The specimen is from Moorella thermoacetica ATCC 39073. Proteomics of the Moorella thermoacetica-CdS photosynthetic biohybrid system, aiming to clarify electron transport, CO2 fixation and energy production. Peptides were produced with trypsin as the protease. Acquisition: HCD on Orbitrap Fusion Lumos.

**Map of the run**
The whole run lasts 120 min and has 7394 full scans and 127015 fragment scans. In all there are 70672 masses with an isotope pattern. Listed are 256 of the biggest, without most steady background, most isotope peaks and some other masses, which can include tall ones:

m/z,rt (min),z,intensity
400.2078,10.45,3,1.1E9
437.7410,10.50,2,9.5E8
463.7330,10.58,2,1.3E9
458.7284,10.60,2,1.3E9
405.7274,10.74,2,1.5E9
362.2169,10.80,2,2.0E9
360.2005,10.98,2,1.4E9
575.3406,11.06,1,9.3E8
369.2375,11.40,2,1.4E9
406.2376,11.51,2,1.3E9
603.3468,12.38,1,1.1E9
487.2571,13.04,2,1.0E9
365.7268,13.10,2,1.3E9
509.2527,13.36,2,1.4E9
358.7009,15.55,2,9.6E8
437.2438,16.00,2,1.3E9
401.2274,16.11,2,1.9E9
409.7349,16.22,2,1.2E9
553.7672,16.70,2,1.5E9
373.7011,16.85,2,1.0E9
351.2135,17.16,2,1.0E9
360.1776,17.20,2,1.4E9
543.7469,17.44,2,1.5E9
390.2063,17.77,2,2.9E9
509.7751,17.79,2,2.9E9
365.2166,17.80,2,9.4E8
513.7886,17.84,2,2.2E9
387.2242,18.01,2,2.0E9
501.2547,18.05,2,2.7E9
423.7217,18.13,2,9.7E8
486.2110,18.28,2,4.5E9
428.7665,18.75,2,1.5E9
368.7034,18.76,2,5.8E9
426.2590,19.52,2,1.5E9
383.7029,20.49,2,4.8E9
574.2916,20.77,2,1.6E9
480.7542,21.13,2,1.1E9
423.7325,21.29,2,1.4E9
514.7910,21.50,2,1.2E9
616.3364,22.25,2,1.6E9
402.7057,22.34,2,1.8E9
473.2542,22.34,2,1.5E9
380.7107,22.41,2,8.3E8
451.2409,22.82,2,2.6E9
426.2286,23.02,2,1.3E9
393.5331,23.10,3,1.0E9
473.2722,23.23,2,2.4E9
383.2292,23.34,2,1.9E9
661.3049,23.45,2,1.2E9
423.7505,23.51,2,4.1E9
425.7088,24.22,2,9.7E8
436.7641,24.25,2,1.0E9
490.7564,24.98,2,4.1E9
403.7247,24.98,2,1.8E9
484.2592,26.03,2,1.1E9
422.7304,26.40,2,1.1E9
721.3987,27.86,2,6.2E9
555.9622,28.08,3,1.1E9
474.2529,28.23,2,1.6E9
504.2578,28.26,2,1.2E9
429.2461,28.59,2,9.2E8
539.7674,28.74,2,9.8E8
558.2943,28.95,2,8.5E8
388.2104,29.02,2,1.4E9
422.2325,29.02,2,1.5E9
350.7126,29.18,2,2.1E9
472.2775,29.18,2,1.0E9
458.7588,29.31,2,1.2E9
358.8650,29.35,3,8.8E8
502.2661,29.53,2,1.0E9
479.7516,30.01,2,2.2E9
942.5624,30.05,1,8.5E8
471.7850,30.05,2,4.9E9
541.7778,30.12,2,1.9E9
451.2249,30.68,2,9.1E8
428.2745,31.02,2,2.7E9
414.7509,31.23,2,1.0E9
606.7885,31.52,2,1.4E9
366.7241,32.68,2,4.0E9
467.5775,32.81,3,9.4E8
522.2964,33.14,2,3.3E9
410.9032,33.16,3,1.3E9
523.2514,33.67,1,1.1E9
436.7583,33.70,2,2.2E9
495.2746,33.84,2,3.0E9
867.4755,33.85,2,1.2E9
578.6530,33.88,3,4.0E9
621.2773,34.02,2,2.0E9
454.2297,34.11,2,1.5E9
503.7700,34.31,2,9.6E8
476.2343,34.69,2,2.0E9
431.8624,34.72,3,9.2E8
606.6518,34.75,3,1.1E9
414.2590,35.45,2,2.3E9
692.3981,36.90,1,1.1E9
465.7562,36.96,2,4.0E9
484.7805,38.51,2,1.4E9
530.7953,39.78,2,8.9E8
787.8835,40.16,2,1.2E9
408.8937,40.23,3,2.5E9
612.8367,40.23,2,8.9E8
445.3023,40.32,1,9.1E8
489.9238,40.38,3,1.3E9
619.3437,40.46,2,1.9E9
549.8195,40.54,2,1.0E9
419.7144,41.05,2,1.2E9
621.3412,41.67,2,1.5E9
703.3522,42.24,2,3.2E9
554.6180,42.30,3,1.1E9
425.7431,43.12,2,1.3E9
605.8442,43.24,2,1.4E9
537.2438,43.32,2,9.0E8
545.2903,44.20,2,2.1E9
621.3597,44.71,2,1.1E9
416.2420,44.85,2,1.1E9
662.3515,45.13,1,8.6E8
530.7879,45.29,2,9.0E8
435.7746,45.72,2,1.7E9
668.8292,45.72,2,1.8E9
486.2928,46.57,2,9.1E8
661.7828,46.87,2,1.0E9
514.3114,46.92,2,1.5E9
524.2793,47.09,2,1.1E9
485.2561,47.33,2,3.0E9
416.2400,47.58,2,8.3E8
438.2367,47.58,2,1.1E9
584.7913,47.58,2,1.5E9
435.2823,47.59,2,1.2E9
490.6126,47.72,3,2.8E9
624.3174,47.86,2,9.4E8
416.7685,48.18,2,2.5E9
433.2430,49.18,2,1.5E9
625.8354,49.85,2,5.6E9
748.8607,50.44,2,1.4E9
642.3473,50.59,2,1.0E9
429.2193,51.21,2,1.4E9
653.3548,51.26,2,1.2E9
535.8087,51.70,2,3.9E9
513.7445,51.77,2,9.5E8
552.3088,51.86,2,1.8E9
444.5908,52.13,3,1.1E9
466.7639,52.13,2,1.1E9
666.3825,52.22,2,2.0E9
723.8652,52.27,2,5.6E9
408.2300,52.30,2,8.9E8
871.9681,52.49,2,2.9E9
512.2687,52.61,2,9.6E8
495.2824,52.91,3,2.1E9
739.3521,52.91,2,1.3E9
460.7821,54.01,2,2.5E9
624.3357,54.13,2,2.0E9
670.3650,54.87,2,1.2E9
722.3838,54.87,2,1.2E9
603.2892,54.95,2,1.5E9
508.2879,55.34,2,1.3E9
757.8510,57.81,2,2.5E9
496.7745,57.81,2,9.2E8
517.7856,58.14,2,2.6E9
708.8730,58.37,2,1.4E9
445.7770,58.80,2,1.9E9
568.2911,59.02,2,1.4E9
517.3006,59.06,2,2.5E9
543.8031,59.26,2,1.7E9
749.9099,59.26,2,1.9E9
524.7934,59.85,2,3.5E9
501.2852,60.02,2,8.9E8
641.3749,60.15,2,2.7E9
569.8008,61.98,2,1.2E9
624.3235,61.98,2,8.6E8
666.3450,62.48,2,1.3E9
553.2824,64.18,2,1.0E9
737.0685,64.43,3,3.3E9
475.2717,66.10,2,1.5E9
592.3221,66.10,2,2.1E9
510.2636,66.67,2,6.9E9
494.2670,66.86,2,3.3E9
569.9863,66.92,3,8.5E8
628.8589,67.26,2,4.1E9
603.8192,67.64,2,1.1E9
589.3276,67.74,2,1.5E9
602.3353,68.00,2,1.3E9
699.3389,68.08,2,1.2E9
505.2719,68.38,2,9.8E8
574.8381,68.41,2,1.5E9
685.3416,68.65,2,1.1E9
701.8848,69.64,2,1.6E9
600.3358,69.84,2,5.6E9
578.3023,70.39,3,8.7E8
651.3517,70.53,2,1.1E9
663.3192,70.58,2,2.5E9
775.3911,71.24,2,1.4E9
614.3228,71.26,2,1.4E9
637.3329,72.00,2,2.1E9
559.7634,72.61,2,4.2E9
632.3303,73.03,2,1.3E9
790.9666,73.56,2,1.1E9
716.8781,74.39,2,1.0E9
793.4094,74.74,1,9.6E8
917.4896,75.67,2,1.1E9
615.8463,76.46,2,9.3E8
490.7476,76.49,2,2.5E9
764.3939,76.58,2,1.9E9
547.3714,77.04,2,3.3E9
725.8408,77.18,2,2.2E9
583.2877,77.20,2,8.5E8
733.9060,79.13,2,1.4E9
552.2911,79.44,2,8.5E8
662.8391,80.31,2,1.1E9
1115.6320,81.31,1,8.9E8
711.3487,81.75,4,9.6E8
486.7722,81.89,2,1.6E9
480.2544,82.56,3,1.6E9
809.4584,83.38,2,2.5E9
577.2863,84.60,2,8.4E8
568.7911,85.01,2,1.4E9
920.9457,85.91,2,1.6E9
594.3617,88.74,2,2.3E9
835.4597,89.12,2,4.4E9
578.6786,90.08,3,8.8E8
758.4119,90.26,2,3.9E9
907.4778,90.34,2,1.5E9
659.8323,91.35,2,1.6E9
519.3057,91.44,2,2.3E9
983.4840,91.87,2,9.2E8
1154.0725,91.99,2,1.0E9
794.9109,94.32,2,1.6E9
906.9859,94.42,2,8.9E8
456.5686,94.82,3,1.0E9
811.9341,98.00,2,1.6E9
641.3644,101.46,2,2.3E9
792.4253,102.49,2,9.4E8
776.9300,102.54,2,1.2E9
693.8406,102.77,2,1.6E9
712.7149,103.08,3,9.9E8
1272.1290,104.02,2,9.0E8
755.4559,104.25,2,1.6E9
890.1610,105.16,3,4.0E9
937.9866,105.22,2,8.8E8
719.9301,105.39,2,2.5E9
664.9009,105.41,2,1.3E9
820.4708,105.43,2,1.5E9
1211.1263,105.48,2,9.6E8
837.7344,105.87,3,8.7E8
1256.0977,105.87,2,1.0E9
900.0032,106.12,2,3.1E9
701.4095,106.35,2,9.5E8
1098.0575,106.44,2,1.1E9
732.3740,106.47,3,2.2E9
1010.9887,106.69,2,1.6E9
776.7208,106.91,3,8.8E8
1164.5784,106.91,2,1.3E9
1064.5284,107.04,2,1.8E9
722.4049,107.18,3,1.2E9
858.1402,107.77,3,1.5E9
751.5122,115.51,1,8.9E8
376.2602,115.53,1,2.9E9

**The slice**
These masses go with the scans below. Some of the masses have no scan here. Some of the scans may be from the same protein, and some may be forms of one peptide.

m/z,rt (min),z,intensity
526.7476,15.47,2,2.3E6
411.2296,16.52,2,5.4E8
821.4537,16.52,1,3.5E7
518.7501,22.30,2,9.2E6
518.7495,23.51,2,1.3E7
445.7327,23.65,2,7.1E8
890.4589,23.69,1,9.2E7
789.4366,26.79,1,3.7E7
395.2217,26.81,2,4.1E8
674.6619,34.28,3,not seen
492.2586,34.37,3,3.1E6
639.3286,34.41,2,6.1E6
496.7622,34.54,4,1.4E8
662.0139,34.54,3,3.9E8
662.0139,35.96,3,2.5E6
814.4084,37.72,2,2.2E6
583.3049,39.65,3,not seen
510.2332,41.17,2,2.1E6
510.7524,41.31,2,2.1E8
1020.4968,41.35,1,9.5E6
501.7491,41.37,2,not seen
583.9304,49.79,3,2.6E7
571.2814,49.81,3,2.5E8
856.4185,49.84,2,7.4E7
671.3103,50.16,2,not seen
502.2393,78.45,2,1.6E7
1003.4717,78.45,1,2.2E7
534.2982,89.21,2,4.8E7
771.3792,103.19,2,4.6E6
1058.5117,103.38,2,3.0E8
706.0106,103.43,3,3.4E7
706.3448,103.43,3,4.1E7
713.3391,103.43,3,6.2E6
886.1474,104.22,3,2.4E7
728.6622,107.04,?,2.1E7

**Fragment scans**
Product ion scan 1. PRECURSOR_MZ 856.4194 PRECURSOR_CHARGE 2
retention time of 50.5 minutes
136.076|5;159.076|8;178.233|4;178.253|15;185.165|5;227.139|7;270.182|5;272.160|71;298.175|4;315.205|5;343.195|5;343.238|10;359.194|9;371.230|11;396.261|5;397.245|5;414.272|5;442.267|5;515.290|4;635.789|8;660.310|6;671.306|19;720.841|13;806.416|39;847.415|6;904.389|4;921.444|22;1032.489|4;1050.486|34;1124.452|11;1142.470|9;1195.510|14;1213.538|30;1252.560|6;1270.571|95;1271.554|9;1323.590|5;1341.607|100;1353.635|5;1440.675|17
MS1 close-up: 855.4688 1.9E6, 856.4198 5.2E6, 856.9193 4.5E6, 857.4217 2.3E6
Peak identities:
imm. Y: 136.076
b2: 159.076
internal GLV: 270.182
b3: 272.160
y3: 359.194
b4: 371.230
a5: 414.272
b5: 442.267
y4: 515.290
y11^2: 635.789
y12^2: 671.306
y13^2: 720.841
y7: 806.416
p-H2O^2: 847.415
y8: 921.444
y10: 1213.538
y11-H2O: 1252.560
y11: 1270.571
y12-H2O: 1323.590
y12: 1341.607
b13: 1353.635
y13: 1440.675
Peptide matches:
1. TGLVAGYEDGSFRPDK 0.99
Source protein: SLH domain-containing protein (Moth_0188, Q2RM16)

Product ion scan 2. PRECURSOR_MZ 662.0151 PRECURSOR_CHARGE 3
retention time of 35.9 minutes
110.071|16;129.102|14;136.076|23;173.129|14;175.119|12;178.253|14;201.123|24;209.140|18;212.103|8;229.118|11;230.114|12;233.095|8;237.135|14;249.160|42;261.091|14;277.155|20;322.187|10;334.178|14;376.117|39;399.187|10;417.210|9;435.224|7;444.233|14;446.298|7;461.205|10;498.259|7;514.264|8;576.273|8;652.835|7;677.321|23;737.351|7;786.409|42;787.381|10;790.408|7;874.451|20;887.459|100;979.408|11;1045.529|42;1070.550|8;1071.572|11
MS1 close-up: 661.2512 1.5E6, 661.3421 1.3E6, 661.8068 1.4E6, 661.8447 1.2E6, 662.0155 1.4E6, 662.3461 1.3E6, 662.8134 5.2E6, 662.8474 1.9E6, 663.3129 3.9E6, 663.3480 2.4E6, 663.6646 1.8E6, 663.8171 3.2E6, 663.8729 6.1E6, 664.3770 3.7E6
Peak identities:
imm. H: 110.071
y1: 175.119
a2: 209.140
b2: 237.135
y7: 786.409
y17^2: 874.451
Peptide matches:
1. HVAAGISASEFKPEGQVTR 0.60
2. anything else 0.40
Source protein: SLH domain-containing protein (Moth_0188, Q2RM16), if the peptide is right
Apparently also in the isolation window: IYGTPITSEQGR/2 at m/z 661.34, with b2 277.155, b3 334.178, b4 435.224, y5 576.273, y6 677.321, y7 790.408, y8 887.459, y10 1045.529

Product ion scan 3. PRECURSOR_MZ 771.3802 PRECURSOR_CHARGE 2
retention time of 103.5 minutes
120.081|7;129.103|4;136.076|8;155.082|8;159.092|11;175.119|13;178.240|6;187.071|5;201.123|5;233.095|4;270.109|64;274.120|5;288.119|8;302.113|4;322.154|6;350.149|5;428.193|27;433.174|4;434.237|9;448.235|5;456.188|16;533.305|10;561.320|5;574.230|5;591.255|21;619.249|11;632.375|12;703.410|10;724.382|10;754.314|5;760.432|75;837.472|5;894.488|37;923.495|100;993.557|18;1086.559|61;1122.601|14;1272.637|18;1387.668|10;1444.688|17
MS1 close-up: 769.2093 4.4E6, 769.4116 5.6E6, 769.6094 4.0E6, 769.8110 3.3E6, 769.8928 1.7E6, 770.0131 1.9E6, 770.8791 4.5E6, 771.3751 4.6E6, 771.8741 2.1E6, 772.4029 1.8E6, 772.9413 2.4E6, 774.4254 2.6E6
Peak identities:
imm. Y: 136.076
b2: 155.082
imm. W: 159.092
y1: 175.119
internal VT: 201.123
b3: 270.109
internal DW-CO: 274.120
internal DW: 302.113
internal WY-CO: 322.154
internal WY: 350.149
a4: 428.193
y4: 434.237
b4: 456.188
y5: 533.305
a5: 591.255
b5: 619.249
y6: 632.375
y7: 703.410
y8: 760.432
y9: 923.495
y10: 1086.559
y11: 1272.637
y12: 1387.668
y13: 1444.688
Peptide matches:
1. PGDWYYGAVVTASR 0.90
Source protein: SLH domain-containing protein (Moth_0188, Q2RM16)

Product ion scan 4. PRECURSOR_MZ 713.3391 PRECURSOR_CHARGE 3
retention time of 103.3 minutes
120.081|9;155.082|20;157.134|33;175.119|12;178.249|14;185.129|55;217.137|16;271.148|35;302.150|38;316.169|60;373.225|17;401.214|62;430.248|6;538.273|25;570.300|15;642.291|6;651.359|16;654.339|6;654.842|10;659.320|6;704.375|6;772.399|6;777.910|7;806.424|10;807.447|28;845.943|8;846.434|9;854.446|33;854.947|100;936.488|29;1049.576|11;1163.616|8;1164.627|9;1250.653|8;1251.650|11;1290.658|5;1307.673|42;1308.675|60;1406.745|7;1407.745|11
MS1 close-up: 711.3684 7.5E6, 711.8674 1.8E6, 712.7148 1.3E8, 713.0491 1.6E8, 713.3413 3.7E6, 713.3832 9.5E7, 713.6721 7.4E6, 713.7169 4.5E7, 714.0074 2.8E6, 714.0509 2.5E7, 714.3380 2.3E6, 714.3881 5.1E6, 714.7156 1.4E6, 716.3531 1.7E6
Peak identities: none
Peptide matches: no confident match

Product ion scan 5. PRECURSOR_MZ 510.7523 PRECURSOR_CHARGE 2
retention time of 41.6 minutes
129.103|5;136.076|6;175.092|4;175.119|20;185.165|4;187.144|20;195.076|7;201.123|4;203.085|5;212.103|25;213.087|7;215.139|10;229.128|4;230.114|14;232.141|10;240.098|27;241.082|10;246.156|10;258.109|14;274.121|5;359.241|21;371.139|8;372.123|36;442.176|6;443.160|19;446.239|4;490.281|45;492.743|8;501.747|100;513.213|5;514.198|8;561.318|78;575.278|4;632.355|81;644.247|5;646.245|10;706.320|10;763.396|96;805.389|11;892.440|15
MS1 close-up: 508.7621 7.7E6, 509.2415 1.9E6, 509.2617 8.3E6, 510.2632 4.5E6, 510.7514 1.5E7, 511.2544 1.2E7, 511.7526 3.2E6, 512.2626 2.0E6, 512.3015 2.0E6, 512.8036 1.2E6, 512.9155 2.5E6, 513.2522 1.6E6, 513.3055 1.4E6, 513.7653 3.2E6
Peak identities:
internal MA-CO: 175.092
y1: 175.119
internal MA: 203.085
y2-NH3: 229.128
a2: 230.114
b2-H2O: 240.098
b2-NH3: 241.082
y2: 246.156
b2: 258.109
internal MAA: 274.121
y3: 359.241
b3-H2O: 371.139
b3-NH3: 372.123
b4-H2O: 442.176
b4-NH3: 443.160
y4: 490.281
p-H2O^2: 501.747
b5-H2O: 513.213
b5-NH3: 514.198
y5: 561.318
y6: 632.355
b6-H2O: 644.247
y7: 763.396
y8: 892.440
Peptide matches:
1. QEMAAMLAR 0.99
Source protein: SLH domain-containing protein (Moth_0188, Q2RM16)

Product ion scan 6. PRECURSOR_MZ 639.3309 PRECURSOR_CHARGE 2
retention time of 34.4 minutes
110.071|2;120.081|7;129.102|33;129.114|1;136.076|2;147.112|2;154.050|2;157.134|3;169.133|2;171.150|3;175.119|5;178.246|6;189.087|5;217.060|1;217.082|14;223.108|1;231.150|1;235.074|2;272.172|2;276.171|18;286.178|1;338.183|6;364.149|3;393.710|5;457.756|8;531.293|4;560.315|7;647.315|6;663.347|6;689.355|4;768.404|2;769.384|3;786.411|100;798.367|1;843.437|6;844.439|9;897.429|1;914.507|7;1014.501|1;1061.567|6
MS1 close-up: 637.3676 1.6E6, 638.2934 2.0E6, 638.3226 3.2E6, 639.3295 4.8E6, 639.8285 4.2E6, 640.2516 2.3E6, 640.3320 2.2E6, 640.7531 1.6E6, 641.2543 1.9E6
Peak identities:
imm. F: 120.081
imm. R: 129.114
y1: 175.119
a2: 189.087
b2: 217.082
internal FK: 276.171
b3: 364.149
y7^2: 393.710
y8^2: 457.756
y9^2: 531.293
y5: 560.315
y6: 689.355
y7-H2O: 768.404
y7-NH3: 769.384
y7: 786.411
y8: 914.507
y9: 1061.567
Peptide matches:
1. SEFKPEGQVTR 0.99
Source protein: SLH domain-containing protein (Moth_0188, Q2RM16)

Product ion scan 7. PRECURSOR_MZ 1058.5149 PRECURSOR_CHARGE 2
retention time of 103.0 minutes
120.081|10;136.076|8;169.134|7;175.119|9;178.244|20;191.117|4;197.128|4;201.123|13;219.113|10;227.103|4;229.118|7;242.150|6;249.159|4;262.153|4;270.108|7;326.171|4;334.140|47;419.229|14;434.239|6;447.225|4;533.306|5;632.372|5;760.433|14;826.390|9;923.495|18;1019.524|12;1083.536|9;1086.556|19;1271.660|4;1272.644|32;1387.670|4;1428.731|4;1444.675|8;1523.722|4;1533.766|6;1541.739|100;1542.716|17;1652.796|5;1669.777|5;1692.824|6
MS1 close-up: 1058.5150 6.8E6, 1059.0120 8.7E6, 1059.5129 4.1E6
Compared with scan 3, the neutral mass is about 574.27 Da heavier. Shared peaks include scan 3's y5, y6, y8, y9, y10, y11, y12 and y13.
Peak identities:
imm. F: 120.081
imm. Y: 136.076
y1: 175.119
a2: 191.117
internal VT: 201.123
b2: 219.113
internal DI: 229.118
internal IQ: 242.150
y2: 262.153
internal PGD: 270.108
b3: 334.140
a4: 419.229
y4: 434.239
b4: 447.225
y5: 533.306
y6: 632.372
y8: 760.433
y15-H2O^2: 826.390
y9: 923.495
y10: 1086.556
y11: 1272.644
y12: 1387.670
y13: 1444.675
y14-H2O: 1523.722
y14: 1541.739
y15: 1669.777
Peptide matches:
1. FADIQPGDWYYGAVVTASR 0.99
Source protein: SLH domain-containing protein (Moth_0188, Q2RM16)

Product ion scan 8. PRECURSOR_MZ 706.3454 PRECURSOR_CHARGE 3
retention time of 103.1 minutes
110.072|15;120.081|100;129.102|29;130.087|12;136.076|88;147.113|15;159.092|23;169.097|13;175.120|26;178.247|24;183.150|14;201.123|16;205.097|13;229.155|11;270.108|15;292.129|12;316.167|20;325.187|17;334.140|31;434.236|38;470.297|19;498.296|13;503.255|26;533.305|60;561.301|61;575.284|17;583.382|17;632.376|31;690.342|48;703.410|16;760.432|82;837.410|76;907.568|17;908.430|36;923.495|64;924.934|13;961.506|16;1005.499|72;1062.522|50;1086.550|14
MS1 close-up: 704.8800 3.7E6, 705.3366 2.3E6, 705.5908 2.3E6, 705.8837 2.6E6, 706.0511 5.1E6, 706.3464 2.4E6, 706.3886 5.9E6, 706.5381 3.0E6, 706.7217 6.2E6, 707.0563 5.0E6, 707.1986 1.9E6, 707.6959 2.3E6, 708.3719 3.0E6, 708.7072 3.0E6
Peak identities:
imm. F: 120.081
imm. Y: 136.076
imm. W: 159.092
y1: 175.120
internal VT: 201.123
internal PGD: 270.108
internal YGA: 292.129
b3: 334.140
y4: 434.236
y5: 533.305
b5: 575.284
y6: 632.376
y7: 703.410
y8: 760.432
y9: 923.495
y10: 1086.550
Peptide matches:
1. FADIQPGDWYYGAVVTASR with an M+1 precursor 0.99
Source protein: SLH domain-containing protein (Moth_0188, Q2RM16)

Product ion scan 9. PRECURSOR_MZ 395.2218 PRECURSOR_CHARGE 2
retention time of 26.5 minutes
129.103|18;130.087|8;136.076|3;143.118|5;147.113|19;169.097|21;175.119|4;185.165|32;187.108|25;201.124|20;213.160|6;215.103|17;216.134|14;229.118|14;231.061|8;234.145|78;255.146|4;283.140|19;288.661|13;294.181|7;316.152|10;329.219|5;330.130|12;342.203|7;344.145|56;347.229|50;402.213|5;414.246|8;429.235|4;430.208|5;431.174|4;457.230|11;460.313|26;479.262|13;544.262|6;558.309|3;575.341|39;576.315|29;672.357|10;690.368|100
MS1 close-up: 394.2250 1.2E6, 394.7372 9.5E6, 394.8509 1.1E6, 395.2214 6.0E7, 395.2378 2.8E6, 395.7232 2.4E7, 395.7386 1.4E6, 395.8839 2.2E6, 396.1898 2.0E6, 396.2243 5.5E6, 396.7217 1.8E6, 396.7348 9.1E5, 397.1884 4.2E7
Peak identities:
y1-H2O: 129.103
y1-NH3: 130.087
y1: 147.113
a2: 187.108
internal LS: 201.124
b2: 215.103
y2-H2O: 216.134
internal DI: 229.118
internal DD: 231.061
y2: 234.145
y3-H2O: 329.219
b3: 330.130
internal DIL: 342.203
internal DDI: 344.145
y3: 347.229
internal DILS: 429.235
internal DDIL: 457.230
y4: 460.313
y5-NH3: 558.309
y5: 575.341
y6-H2O: 672.357
y6: 690.368
Peptide matches:
1. VDDILSK 0.99
Source protein: SLH domain-containing protein (Moth_0188, Q2RM16)

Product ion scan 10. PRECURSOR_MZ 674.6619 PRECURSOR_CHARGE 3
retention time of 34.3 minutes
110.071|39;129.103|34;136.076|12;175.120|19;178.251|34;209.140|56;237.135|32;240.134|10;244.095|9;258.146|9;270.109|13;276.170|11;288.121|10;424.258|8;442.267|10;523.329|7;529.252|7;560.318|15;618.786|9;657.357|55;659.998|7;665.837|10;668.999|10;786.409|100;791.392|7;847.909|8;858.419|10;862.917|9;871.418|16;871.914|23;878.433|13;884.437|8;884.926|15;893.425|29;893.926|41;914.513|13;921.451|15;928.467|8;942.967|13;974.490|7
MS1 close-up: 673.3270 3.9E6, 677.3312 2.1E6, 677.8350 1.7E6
Peak identities:
imm. H: 110.071
y1: 175.120
a2: 209.140
b2: 237.135
internal GIS-H2O: 240.134
internal GIS: 258.146
y2: 276.170
y5: 560.318
b12^2: 618.786
p-NH3^3: 668.999
y7: 786.409
y17-H2O^2: 884.437
y17-NH3^2: 884.926
y17^2: 893.425
y17^2 M+1: 893.926
y8: 914.513
y18^2: 942.967
Peptide matches:
1. HVAAGISASEFKPEGQVTR plus a calcium ion in place of two protons (+37.947 Da), site not determined 0.40
2. anything else 0.60
Source protein: SLH domain-containing protein (Moth_0188, Q2RM16), if the peptide is right

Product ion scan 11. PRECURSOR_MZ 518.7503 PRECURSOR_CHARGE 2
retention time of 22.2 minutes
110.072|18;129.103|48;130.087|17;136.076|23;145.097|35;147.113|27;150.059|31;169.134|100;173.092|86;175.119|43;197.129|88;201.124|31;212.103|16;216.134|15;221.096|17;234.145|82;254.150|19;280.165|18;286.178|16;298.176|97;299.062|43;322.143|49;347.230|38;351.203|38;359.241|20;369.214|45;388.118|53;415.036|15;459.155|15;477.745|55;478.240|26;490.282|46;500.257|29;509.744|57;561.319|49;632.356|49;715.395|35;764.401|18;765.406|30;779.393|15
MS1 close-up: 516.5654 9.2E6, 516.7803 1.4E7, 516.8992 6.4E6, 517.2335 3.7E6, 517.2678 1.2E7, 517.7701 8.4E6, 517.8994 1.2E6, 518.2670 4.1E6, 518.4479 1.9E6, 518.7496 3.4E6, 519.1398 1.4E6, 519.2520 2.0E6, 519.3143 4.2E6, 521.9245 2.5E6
Compared with scan 5, the neutral mass is about 16.00 Da heavier. Recurring here: scan 5's y1, y3, y4, y5 and y6. Shifted by that mass: scan 5's y7 to 779.393.
Peak identities:
y1: 175.119
y3: 359.241
b3-NH3: 388.118
b4-NH3: 459.155
y4: 490.282
p-H2O^2: 509.744
y5: 561.319
y6: 632.356
y7-CH4SO: 715.395
y7: 779.393
Peptide matches:
1. QEM[Oxidation]AAMLAR 0.99
Source protein: SLH domain-containing protein (Moth_0188, Q2RM16)

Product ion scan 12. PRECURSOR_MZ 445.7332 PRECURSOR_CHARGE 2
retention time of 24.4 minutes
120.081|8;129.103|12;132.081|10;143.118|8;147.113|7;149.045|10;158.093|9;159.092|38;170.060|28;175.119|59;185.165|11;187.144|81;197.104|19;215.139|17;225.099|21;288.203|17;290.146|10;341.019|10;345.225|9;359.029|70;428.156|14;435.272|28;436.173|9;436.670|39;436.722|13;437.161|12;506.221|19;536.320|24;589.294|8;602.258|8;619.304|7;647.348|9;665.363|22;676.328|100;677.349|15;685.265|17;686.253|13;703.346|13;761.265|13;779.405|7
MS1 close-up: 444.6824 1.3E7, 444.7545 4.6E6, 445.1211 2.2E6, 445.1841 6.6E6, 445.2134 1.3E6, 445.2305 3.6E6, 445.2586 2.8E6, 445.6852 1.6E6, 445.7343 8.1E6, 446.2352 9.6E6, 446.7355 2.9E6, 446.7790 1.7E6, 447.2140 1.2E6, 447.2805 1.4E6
Peak identities:
y1-NH3: 158.093
y1: 175.119
a2: 187.144
b2: 215.139
y2: 290.146
y4: 506.221
y5: 619.304
y6: 676.328
Peptide matches:
1. TLGISEDR 0.99
Source protein: SLH domain-containing protein (Moth_0188, Q2RM16)

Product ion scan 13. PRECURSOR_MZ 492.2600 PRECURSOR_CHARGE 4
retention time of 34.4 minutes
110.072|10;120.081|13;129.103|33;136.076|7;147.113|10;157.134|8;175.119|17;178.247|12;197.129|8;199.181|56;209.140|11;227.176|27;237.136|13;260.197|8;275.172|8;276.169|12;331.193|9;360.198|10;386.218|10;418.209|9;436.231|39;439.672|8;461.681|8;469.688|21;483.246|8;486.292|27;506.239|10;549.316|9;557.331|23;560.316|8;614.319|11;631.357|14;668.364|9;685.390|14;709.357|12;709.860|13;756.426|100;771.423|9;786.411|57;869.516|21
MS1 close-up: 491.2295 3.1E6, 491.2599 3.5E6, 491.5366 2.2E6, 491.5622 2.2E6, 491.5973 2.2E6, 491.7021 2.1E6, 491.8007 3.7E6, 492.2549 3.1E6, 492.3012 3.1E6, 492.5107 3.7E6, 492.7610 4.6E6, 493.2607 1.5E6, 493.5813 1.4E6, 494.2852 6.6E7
Peak identities:
imm. H: 110.072
imm. F: 120.081
y1: 175.119
a2: 209.140
b2: 237.136
y2: 276.169
b5: 436.231
b6: 549.316
y5: 560.316
y13^2: 709.357
y13^2 M+1: 709.860
y7: 786.411
Peptide matches:
1. HVAAGIS[Dehydrated]ASEFKPEGQVTR 0.15
2. HVAAGISAS[Dehydrated]EFKPEGQVTR 0.15
3. HVAAGISASE[Dehydrated]FKPEGQVTR 0.10
4. anything else 0.60
Source protein: SLH domain-containing protein (Moth_0188, Q2RM16), if the peptide is right

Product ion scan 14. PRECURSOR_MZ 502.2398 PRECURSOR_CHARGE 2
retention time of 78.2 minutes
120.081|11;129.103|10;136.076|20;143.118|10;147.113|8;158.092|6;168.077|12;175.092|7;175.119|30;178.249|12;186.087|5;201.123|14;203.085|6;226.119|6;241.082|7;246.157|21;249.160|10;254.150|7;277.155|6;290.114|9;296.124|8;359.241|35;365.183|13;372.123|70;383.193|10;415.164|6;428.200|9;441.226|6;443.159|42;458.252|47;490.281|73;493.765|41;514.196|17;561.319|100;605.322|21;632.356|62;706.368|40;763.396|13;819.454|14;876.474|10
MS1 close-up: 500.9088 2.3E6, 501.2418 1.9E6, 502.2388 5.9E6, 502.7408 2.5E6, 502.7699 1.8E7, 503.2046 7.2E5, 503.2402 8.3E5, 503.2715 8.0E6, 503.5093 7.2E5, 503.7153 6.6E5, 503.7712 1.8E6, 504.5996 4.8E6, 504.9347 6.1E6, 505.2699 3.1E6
Compared with scan 5, this peptide measures about 17.02 Da lighter. Recurring here: that scan's y1, y2, y3, y4, y5, y6 and y7. Moved by the same mass: scan 5's b2 to 241.082.
Peak identities:
y1-NH3: 158.092
internal MA-CO: 175.092
y1: 175.119
internal MA: 203.085
b2: 241.082
y2: 246.157
y3: 359.241
b3: 372.123
a4: 415.164
b4: 443.159
y4: 490.281
b5: 514.196
y5: 561.319
y6: 632.356
y7: 763.396
Peptide matches:
1. [Gln->pyro-Glu]-QEMAAMLAR 0.99
Source protein: SLH domain-containing protein (Moth_0188, Q2RM16)
Apparently also in the isolation window: QGITFPWR/2 at m/z 502.77, with b2 186.087, y3 458.252, y4 605.322, y5 706.368, y6 819.454, y7 876.474

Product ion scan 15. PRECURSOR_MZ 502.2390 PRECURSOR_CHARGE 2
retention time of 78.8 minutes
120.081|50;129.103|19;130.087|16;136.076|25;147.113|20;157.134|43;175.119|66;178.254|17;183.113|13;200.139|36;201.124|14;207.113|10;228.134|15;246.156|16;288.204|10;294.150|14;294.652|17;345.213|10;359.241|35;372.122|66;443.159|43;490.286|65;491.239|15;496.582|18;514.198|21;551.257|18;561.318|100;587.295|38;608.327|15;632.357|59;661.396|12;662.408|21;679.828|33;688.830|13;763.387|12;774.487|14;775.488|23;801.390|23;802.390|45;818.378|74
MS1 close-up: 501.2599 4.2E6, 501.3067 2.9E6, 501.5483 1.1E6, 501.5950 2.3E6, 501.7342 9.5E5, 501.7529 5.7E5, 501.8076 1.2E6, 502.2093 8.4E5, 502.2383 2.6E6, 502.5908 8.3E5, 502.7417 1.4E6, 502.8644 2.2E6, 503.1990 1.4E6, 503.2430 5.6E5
Same precursor as scan 14. Shared peaks include that scan's b5, y1, y2, y3, y4, y5, y6 and y7.
Peak identities:
y1: 175.119
y2: 246.156
y3: 359.241
b3: 372.122
b4: 443.159
y4: 490.286
b5: 514.198
y5: 561.318
y6: 632.357
y7: 763.387
Peptide matches:
1. [Gln->pyro-Glu]-QEMAAMLAR 0.99
Source protein: SLH domain-containing protein (Moth_0188, Q2RM16)

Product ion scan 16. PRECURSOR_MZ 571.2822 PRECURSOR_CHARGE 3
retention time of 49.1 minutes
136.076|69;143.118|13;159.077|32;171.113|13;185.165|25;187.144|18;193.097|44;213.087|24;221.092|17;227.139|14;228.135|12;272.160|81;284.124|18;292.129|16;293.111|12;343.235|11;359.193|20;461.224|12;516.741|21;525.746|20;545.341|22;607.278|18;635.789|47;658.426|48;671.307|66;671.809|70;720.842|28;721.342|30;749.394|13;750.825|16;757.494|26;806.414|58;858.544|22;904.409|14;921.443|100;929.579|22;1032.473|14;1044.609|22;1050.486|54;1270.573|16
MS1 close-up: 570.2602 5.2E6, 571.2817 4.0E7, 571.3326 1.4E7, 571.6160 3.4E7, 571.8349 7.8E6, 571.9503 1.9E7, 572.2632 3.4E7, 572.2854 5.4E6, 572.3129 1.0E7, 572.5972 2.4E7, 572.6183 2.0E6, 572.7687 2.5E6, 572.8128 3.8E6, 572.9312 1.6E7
Same neutral mass as scan 1, in a different charge state. The peaks in common include that scan's b3, y3, y7, y8, y11, y11^2, y12^2 and y13^2.
Peak identities:
imm. Y: 136.076
internal GL-CO: 143.118
b2: 159.077
internal GL: 171.113
internal GY-CO: 193.097
internal PD: 213.087
internal GY: 221.092
internal VAG: 228.135
b3: 272.160
internal AGY: 292.129
internal YE: 293.111
y3: 359.193
y8^2: 461.224
y9-H2O^2: 516.741
y9^2: 525.746
y10^2: 607.278
y11^2: 635.789
y12^2: 671.307
y12^2 M+1: 671.809
y13^2: 720.842
y13^2 M+1: 721.342
y6: 749.394
y7: 806.414
y8-NH3: 904.409
y8: 921.443
b11-H2O: 1032.473
y11: 1270.573
Peptide matches:
1. TGLVAGYEDGSFRPDK 0.99
Source protein: SLH domain-containing protein (Moth_0188, Q2RM16)

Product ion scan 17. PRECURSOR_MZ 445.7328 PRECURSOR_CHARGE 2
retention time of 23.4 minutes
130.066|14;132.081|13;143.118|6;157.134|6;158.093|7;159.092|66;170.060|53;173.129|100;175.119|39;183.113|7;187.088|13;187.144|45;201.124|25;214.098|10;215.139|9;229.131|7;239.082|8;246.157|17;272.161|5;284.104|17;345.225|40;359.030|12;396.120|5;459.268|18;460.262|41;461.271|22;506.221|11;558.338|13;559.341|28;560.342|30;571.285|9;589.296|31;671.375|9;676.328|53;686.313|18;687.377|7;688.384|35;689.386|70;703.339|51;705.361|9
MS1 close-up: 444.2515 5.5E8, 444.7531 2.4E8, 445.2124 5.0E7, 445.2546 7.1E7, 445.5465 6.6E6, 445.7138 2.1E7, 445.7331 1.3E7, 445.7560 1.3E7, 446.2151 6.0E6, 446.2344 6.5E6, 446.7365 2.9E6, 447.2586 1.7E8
Same precursor as scan 12. The peaks in common include scan 12's b2, y1, y4 and y6.
Peak identities:
y1-NH3: 158.093
y1: 175.119
a2: 187.144
b2: 215.139
b3: 272.161
y4: 506.221
y6: 676.328
Peptide matches:
1. TLGISEDR 0.99
Source protein: SLH domain-containing protein (Moth_0188, Q2RM16)

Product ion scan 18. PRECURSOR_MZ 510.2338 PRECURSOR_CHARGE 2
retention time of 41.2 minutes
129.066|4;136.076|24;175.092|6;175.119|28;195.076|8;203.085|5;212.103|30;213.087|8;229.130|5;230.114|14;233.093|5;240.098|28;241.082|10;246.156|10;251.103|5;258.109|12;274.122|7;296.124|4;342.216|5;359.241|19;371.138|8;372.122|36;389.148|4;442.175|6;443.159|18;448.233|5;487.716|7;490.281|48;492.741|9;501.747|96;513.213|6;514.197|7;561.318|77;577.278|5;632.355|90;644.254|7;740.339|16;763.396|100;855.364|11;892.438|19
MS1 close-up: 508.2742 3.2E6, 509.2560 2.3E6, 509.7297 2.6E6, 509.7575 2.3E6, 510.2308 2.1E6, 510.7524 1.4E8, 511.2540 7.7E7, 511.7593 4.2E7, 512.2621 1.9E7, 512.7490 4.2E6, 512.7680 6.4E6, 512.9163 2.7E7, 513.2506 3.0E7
Against scan 14, the neutral mass is about 15.99 Da heavier. Shared peaks include scan 14's b2, y1, y2, y3, y4, y5 and y6.
Peak identities:
y1: 175.119
a2: 213.087
y2-NH3: 229.130
b2: 241.082
y2: 246.156
internal AAM: 274.122
y3-NH3: 342.216
y3: 359.241
y4: 490.281
y5: 561.318
y6: 632.355
Peptide matches:
1. [Gln->pyro-Glu]-QEM[Oxidation]AAMLAR 0.90
Source protein: SLH domain-containing protein (Moth_0188, Q2RM16)
Apparently also in the isolation window: YDYEC[Carbamidomethyl]LR/2 at m/z 509.72, with y3 448.233, y4 577.278, y5 740.339, y6 855.364

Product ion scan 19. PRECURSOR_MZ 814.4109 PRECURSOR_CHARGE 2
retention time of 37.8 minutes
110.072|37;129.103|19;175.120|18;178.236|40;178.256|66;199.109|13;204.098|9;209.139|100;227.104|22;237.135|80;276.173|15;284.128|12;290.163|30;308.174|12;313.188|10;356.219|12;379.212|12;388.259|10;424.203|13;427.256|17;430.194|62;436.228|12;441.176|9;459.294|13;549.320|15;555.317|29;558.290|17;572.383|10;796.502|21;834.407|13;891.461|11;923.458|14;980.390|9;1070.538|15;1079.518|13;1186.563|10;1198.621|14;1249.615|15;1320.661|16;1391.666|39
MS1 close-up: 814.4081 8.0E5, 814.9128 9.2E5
Peak identities:
imm. H: 110.072
internal PE-CO: 199.109
y2: 204.098
a2: 209.139
internal PE: 227.104
b2: 237.135
internal FK: 276.173
internal PEG: 284.128
b3-H2O: 290.163
b3: 308.174
internal AAGI: 313.188
b4: 379.212
y4: 430.194
b5: 436.228
b6: 549.320
y5: 558.290
y7: 834.407
b10: 923.458
b11: 1070.538
y10: 1079.518
b12: 1198.621
y12: 1249.615
y13: 1320.661
y14: 1391.666
Peptide matches:
1. HVAAGISASEFKPEGQ 0.99
Source protein: SLH domain-containing protein (Moth_0188, Q2RM16)

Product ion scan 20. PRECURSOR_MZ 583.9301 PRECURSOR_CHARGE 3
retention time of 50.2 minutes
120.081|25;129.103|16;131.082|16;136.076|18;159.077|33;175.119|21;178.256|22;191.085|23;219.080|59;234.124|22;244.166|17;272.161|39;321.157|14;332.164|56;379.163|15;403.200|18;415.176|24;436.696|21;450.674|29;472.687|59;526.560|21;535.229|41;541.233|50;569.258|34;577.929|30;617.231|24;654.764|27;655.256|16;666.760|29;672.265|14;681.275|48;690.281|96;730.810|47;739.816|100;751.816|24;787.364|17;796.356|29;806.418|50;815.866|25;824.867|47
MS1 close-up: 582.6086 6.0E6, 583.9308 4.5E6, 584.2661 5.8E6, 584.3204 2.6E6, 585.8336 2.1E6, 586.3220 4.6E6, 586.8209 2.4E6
Peak identities:
imm. F: 120.081
y1-H2O: 129.103
a2: 131.082
imm. Y: 136.076
b2: 159.077
a3: 244.166
b3: 272.161
p-H2O^3: 577.929
y11^2: 654.764
y12-H2O^2: 681.275
y12^2: 690.281
y13-H2O^2: 730.810
y13^2: 739.816
y14^2: 796.356
y7: 806.418
y15-H2O^2: 815.866
y15^2: 824.867
Peptide matches:
1. TGLVAGYEDGSFRPDK + a calcium ion in place of two protons (+37.947 Da) (site open) 0.40
2. anything else 0.60
Source protein: SLH domain-containing protein (Moth_0188, Q2RM16), if the peptide is right

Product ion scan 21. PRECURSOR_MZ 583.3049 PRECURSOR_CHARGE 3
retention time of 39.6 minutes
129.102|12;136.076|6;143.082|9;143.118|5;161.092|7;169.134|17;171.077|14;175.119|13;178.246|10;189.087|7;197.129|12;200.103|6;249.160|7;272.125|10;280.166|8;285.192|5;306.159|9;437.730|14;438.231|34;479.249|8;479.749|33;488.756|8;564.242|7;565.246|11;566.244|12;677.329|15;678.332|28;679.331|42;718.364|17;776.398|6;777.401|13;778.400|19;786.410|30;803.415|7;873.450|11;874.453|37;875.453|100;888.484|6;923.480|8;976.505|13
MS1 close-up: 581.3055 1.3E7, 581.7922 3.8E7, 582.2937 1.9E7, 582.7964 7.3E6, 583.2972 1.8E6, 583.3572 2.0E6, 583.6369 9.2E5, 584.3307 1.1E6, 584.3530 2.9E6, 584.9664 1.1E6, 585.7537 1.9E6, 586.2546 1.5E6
Peak identities:
b2: 143.082
y1: 175.119
b3: 200.103
b14-H2O^2: 678.332
y13^2: 718.364
y7: 786.410
y15^2: 803.415
p^2: 874.453
Peptide matches:
1. AAGISASEFKPEGQVTR 0.80
2. anything else 0.20
Source protein: SLH domain-containing protein (Moth_0188, Q2RM16), if the peptide is right

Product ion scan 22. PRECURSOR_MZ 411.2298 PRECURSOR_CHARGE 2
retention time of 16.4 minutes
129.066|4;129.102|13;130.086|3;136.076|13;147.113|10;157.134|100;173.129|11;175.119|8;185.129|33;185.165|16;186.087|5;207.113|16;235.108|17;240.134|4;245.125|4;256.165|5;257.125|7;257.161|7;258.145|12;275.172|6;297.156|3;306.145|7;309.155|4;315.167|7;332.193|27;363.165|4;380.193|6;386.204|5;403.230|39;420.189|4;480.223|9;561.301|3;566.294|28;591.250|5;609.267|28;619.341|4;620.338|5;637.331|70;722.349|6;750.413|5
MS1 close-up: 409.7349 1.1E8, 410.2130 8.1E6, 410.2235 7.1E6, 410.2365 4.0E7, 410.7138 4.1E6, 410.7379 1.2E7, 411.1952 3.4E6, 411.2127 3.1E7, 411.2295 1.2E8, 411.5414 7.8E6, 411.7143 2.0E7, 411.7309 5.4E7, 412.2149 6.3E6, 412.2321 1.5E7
Peak identities:
internal AG: 129.066
y1-H2O: 129.102
y1-NH3: 130.086
imm. Y: 136.076
y1: 147.113
a2: 157.134
b2: 185.129
internal GQ: 186.087
internal AY-CO: 207.113
internal AY: 235.108
b3: 256.165
internal AGQ: 257.125
y2-H2O: 257.161
y2-NH3: 258.145
y2: 275.172
internal AYA: 306.145
y3-NH3: 315.167
y3: 332.193
internal AYAG: 363.165
y4-NH3: 386.204
y4: 403.230
internal YAGQ: 420.189
y5: 566.294
y6: 637.331
y7: 750.413
Peptide matches:
1. ALAYAGQK 0.99
Source protein: SLH domain-containing protein (Moth_0188, Q2RM16)

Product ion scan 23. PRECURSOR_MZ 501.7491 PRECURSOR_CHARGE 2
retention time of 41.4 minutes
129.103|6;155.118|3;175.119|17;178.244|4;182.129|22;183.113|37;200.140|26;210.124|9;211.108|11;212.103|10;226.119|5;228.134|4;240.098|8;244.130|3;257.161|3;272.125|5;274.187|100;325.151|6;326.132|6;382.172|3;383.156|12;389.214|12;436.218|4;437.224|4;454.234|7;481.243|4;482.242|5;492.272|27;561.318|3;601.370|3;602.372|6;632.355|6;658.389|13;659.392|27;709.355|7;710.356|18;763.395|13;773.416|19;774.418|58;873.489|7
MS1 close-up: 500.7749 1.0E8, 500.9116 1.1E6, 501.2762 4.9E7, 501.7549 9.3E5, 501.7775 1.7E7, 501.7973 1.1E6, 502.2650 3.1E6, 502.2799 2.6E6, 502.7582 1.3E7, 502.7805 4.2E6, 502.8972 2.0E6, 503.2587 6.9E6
Peak identities:
y1: 175.119
a2: 212.103
b2: 240.098
y5: 561.318
y6: 632.355
y7: 763.395
Peptide matches:
1. QE[Dehydrated]MAAMLAR 0.40
2. anything else 0.60
Source protein: SLH domain-containing protein (Moth_0188, Q2RM16), if the peptide is right

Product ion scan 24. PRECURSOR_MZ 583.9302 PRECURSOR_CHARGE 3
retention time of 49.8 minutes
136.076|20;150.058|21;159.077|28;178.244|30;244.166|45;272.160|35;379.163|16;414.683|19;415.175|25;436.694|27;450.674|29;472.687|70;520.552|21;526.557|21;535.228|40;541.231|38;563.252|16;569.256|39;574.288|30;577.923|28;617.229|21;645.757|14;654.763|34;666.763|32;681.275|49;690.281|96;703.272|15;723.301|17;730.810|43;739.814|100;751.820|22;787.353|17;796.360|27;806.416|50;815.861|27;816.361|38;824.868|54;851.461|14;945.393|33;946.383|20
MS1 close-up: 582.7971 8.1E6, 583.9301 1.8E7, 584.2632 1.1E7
Peak identities:
imm. Y: 136.076
b2: 159.077
a3: 244.166
b3: 272.160
p-H2O^3: 577.923
y11-H2O^2: 645.757
y11^2: 654.763
y12-H2O^2: 681.275
y12^2: 690.281
y13-H2O^2: 730.810
y13^2: 739.814
y14-H2O^2: 787.353
y14^2: 796.360
y7: 806.416
y15-H2O^2: 815.861
y15-NH3^2: 816.361
y15^2: 824.868
Peptide matches:
1. TGLVAGYEDGSFRPDK with a calcium ion in place of two protons (+37.947 Da); the site is not settled 0.40
2. anything else 0.60
Source protein: SLH domain-containing protein (Moth_0188, Q2RM16), if the peptide is right

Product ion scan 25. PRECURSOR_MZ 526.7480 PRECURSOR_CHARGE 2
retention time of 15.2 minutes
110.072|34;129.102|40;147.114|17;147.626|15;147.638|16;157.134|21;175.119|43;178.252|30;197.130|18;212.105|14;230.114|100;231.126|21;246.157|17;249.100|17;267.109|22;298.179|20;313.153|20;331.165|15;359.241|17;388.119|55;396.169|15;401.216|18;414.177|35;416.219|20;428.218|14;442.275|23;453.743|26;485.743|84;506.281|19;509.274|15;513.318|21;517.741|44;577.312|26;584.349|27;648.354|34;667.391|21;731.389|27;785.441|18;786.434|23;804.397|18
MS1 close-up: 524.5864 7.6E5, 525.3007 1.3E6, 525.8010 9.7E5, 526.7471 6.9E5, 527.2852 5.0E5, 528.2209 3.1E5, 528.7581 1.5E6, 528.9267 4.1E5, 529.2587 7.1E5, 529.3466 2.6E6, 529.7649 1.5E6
Against scan 11, the neutral mass is about 16.00 Da heavier. Shared peaks include that scan's y1 and y3. Shifted by that mass: scan 11's y4 to 506.281, y5 to 577.312, y6 to 648.354.
Peak identities:
y1: 175.119
a2: 230.114
y2: 246.157
y3: 359.241
b3-NH3: 388.119
y4: 506.281
y5-CH4SO: 513.318
p-H2O^2: 517.741
y5: 577.312
y6: 648.354
y7-CH4SO: 731.389
Peptide matches:
1. QEM[Oxidation]AAM[Oxidation]LAR 0.99
Source protein: SLH domain-containing protein (Moth_0188, Q2RM16)

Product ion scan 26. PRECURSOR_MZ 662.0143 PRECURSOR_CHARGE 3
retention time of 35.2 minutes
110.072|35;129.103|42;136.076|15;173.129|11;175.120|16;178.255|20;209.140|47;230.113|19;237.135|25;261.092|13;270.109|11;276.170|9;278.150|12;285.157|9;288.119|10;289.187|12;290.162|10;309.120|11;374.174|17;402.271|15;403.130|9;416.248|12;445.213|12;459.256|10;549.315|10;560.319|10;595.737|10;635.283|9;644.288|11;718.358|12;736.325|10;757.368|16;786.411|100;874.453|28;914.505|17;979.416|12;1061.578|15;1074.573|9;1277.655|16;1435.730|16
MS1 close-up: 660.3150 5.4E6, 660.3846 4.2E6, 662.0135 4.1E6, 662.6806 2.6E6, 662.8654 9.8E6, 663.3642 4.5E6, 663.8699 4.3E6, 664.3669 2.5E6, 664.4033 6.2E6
Against scan 19, the neutral mass is about 356.21 Da heavier. Recurring here: scan 19's b2 and b6. Moved by the same mass: scan 19's y2 to 560.319 (y5 here), y4 to 786.411 (y7 here), y5 to 914.505 (y8 here), y10 to 1435.730 (y13 here).
Peak identities:
imm. H: 110.072
y1: 175.120
a2: 209.140
b2: 237.135
internal ASE-H2O: 270.109
y2: 276.170
internal GQV: 285.157
internal ASE: 288.119
b3-H2O: 290.162
b6: 549.315
y5: 560.319
y13^2: 718.358
y7: 786.411
y17^2: 874.453
y8: 914.505
y9: 1061.578
y11: 1277.655
y13: 1435.730
Peptide matches:
1. HVAAGISASEFKPEGQVTR 0.99
Source protein: SLH domain-containing protein (Moth_0188, Q2RM16)

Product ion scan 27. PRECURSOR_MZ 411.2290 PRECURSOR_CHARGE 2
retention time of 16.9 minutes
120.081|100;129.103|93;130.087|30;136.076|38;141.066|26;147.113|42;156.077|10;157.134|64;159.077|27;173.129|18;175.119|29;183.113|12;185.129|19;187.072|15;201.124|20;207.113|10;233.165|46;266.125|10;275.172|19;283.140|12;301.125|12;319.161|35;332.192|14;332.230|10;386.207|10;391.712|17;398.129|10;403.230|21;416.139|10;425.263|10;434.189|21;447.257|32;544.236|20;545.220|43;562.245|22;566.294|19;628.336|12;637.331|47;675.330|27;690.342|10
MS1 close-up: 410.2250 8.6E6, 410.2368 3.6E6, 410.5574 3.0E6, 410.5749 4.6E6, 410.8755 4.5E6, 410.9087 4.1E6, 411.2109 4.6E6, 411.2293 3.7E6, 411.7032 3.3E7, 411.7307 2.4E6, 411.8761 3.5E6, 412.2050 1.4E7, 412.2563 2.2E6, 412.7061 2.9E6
The same precursor as scan 22. Shared peaks include scan 22's b2, y1, y2, y3, y4, y5 and y6.
Peak identities:
y1-H2O: 129.103
y1-NH3: 130.087
imm. Y: 136.076
y1: 147.113
a2: 157.134
b2: 185.129
y2: 275.172
y3: 332.192
y4-NH3: 386.207
y4: 403.230
y5: 566.294
y6: 637.331
Peptide matches:
1. ALAYAGQK 0.99
Source protein: SLH domain-containing protein (Moth_0188, Q2RM16)

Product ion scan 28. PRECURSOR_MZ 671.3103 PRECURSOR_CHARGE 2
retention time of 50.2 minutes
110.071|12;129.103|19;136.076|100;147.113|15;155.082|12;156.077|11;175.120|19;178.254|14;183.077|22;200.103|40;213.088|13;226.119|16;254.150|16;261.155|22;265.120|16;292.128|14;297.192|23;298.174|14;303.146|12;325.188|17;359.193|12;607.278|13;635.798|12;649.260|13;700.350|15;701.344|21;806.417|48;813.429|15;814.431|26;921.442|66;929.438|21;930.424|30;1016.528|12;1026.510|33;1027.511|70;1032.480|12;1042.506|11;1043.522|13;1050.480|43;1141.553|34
Compared with scan 1, the neutral mass is about 370.22 Da lighter. Shared peaks include scan 1's y3, y7 and y8.
Peak identities:
y1-H2O: 129.103
imm. Y: 136.076
y1: 147.113
b3: 292.128
y3: 359.193
y10^2: 607.278
y7: 806.417
y8: 921.442
y9-H2O: 1032.480
y9: 1050.480
Peptide matches:
1. AGYEDGSFRPDK 0.99
Source protein: SLH domain-containing protein (Moth_0188, Q2RM16)

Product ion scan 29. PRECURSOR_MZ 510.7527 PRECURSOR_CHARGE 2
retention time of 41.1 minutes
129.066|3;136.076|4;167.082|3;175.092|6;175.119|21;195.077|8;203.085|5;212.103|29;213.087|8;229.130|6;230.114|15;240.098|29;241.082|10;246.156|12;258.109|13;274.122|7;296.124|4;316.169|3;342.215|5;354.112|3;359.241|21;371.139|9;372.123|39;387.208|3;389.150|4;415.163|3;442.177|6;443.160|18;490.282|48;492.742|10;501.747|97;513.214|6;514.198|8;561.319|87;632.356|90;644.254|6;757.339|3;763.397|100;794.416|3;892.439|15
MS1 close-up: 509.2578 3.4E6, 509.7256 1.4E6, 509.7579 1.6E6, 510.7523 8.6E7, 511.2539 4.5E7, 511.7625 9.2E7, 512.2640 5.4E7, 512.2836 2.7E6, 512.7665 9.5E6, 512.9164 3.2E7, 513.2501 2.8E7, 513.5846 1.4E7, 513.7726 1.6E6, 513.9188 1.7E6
Same precursor as scan 5 and at about the same time. Recurring here: that scan's y1, y2, y3, y4, y5, y6, y7 and y8.
Peak identities:
internal MA-CO: 175.092
y1: 175.119
internal MA: 203.085
y2-NH3: 229.130
a2: 230.114
b2-H2O: 240.098
b2-NH3: 241.082
y2: 246.156
b2: 258.109
internal MAA: 274.122
internal AML: 316.169
y3-NH3: 342.215
y3: 359.241
b3-H2O: 371.139
b3-NH3: 372.123
internal AAML: 387.208
b3: 389.150
b4-H2O: 442.177
b4-NH3: 443.160
y4: 490.282
p-H2O^2: 501.747
b5-H2O: 513.214
b5-NH3: 514.198
y5: 561.319
y6: 632.356
b6-H2O: 644.254
b7-H2O: 757.339
y7: 763.397
y8: 892.439
Peptide matches:
1. QEMAAMLAR 0.99
Source protein: SLH domain-containing protein (Moth_0188, Q2RM16)

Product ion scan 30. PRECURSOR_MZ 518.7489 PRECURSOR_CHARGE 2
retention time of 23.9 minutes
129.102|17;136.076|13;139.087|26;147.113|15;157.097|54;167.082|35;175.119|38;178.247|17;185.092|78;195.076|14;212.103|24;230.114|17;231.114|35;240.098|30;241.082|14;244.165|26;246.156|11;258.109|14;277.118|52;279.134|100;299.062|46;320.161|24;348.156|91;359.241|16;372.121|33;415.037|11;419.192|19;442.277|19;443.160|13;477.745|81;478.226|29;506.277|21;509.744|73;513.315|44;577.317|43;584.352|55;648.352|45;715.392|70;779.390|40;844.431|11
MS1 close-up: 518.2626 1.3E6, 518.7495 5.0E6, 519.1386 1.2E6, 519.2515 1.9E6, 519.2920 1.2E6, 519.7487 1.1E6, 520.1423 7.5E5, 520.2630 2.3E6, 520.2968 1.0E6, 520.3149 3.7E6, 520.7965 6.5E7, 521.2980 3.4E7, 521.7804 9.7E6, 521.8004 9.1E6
Same precursor as scan 11, but 2 min later. A modification may sit on another residue here, which would move the fragments between the two sites. Recurring here: scan 11's y1, y3 and y7.
Peak identities:
y1: 175.119
a2: 230.114
b2-H2O: 240.098
b2-NH3: 241.082
y2: 246.156
b2: 258.109
y3: 359.241
b3-NH3: 372.121
y4-CH4SO: 442.277
b4-NH3: 443.160
y4: 506.277
p-H2O^2: 509.744
y5-CH4SO: 513.315
y5: 577.317
y6-CH4SO: 584.352
y6: 648.352
y7-CH4SO: 715.392
y7: 779.390
y8-CH4SO: 844.431
Peptide matches:
1. QEMAAM[Oxidation]LAR 0.99
Source protein: SLH domain-containing protein (Moth_0188, Q2RM16)

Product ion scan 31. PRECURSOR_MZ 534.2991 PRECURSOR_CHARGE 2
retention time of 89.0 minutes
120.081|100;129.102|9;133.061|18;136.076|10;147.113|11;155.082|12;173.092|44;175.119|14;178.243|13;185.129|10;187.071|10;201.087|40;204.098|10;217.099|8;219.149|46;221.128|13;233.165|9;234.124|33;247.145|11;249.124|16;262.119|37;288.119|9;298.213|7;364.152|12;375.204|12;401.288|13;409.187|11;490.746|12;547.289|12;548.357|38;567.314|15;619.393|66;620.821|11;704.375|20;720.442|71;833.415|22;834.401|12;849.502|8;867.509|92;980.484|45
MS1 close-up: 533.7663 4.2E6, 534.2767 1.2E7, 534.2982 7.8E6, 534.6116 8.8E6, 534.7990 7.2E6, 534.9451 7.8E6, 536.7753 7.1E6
Peak identities:
imm. F: 120.081
a2: 173.092
y1: 175.119
b2: 201.087
internal FT-CO: 221.128
internal FT: 249.124
y3: 401.288
y4: 548.357
y5: 619.393
y6: 720.442
y7-H2O: 849.502
y7: 867.509
Peptide matches:
1. AEFTAFLLR 0.99
Source protein: SLH domain-containing protein (Moth_0188, Q2RM16)
Apparently also in the isolation window: VFNFLFEHSYGLK/3 at m/z 534.28, with y1 147.113, b2 247.145, y5 567.314, y6 704.375, y7 833.415, y8 980.484

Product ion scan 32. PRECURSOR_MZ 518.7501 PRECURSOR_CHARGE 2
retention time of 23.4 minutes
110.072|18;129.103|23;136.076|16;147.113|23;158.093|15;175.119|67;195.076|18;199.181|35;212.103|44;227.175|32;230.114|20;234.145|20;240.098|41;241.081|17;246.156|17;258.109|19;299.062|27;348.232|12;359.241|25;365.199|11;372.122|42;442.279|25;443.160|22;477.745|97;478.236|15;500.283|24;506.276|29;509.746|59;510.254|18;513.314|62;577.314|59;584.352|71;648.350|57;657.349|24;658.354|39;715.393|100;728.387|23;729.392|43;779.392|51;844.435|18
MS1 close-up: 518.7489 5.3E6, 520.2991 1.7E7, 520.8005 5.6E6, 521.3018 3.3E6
The same precursor as scan 11. A modification may sit on another residue here, which would move the fragments between the two sites. The peaks in common include scan 11's y1, y3 and y7.
Peak identities:
y1-NH3: 158.093
y1: 175.119
a2: 230.114
b2-H2O: 240.098
b2-NH3: 241.081
y2: 246.156
b2: 258.109
y3: 359.241
b3-NH3: 372.122
y4-CH4SO: 442.279
b4-NH3: 443.160
y4: 506.276
p-H2O^2: 509.746
y5-CH4SO: 513.314
y5: 577.314
y6-CH4SO: 584.352
y6: 648.350
y7-CH4SO: 715.393
y7: 779.392
y8-CH4SO: 844.435
Peptide matches:
1. QEMAAM[Oxidation]LAR 0.99
Source protein: SLH domain-containing protein (Moth_0188, Q2RM16)

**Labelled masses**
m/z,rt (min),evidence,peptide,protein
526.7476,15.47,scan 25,QEM[Oxidation]AAM[Oxidation]LAR,SLH domain-containing protein (Q2RM16)
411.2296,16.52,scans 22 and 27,ALAYAGQK,SLH domain-containing protein (Q2RM16)
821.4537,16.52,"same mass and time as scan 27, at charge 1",ALAYAGQK,SLH domain-containing protein (Q2RM16)
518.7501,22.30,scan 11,QEM[Oxidation]AAMLAR,SLH domain-containing protein (Q2RM16)
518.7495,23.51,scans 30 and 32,QEMAAM[Oxidation]LAR,SLH domain-containing protein (Q2RM16)
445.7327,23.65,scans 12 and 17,TLGISEDR,SLH domain-containing protein (Q2RM16)
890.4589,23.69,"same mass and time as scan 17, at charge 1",TLGISEDR,SLH domain-containing protein (Q2RM16)
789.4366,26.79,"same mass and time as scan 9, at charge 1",VDDILSK,SLH domain-containing protein (Q2RM16)
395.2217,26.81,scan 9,VDDILSK,SLH domain-containing protein (Q2RM16)
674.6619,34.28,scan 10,"HVAAGISASEFKPEGQVTR, carrying a calcium ion in place of two protons (+37.947 Da) at an undetermined site (only a guess)","SLH domain-containing protein (Q2RM16), if the peptide is right"
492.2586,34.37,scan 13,HVAAGIS[Dehydrated]ASEFKPEGQVTR (only a guess),"SLH domain-containing protein (Q2RM16), if the peptide is right"
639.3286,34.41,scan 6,SEFKPEGQVTR,SLH domain-containing protein (Q2RM16)
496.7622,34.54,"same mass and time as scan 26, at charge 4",HVAAGISASEFKPEGQVTR,SLH domain-containing protein (Q2RM16)
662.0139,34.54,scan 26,HVAAGISASEFKPEGQVTR,SLH domain-containing protein (Q2RM16)
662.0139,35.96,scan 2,HVAAGISASEFKPEGQVTR (uncertain),"SLH domain-containing protein (Q2RM16), if the peptide is right"
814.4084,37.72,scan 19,HVAAGISASEFKPEGQ,SLH domain-containing protein (Q2RM16)
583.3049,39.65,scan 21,AAGISASEFKPEGQVTR (uncertain),"SLH domain-containing protein (Q2RM16), if the peptide is right"
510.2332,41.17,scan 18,[Gln->pyro-Glu]-QEM[Oxidation]AAMLAR,SLH domain-containing protein (Q2RM16)
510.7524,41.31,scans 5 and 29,QEMAAMLAR,SLH domain-containing protein (Q2RM16)
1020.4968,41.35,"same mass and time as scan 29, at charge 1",QEMAAMLAR,SLH domain-containing protein (Q2RM16)
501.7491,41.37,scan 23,QE[Dehydrated]MAAMLAR (only a guess),"SLH domain-containing protein (Q2RM16), if the peptide is right"
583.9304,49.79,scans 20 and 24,"TGLVAGYEDGSFRPDK plus a calcium ion in place of two protons (+37.947 Da), site not determined (only a guess)","SLH domain-containing protein (Q2RM16), if the peptide is right"
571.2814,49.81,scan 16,TGLVAGYEDGSFRPDK,SLH domain-containing protein (Q2RM16)
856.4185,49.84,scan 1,TGLVAGYEDGSFRPDK,SLH domain-containing protein (Q2RM16)
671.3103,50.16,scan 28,AGYEDGSFRPDK,SLH domain-containing protein (Q2RM16)
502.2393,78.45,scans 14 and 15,[Gln->pyro-Glu]-QEMAAMLAR,SLH domain-containing protein (Q2RM16)
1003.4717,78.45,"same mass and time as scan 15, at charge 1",[Gln->pyro-Glu]-QEMAAMLAR,SLH domain-containing protein (Q2RM16)
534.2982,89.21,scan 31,AEFTAFLLR,SLH domain-containing protein (Q2RM16)
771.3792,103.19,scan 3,PGDWYYGAVVTASR,SLH domain-containing protein (Q2RM16)
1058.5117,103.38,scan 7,FADIQPGDWYYGAVVTASR,SLH domain-containing protein (Q2RM16)
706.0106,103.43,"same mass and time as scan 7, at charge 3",FADIQPGDWYYGAVVTASR,SLH domain-containing protein (Q2RM16)
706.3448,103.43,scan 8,FADIQPGDWYYGAVVTASR with an M+1 precursor,SLH domain-containing protein (Q2RM16)
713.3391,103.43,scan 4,unassigned,-
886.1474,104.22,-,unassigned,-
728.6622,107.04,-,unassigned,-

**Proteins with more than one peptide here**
- Scans 1, 3, 5, 6, 7, 8, 9, 11, 12, 14, 15, 16, 17, 18, 19, 22, 25, 26, 27, 28, 29, 30, 31 and 32: 12 peptides of SLH domain-containing protein (Moth_0188, Q2RM16). These scans cover residues 593-628, 634-668, 673-689 and 696-702 of its 756 residues. Scans 2, 10, 13, 20, 21, 23 and 24 may belong here too.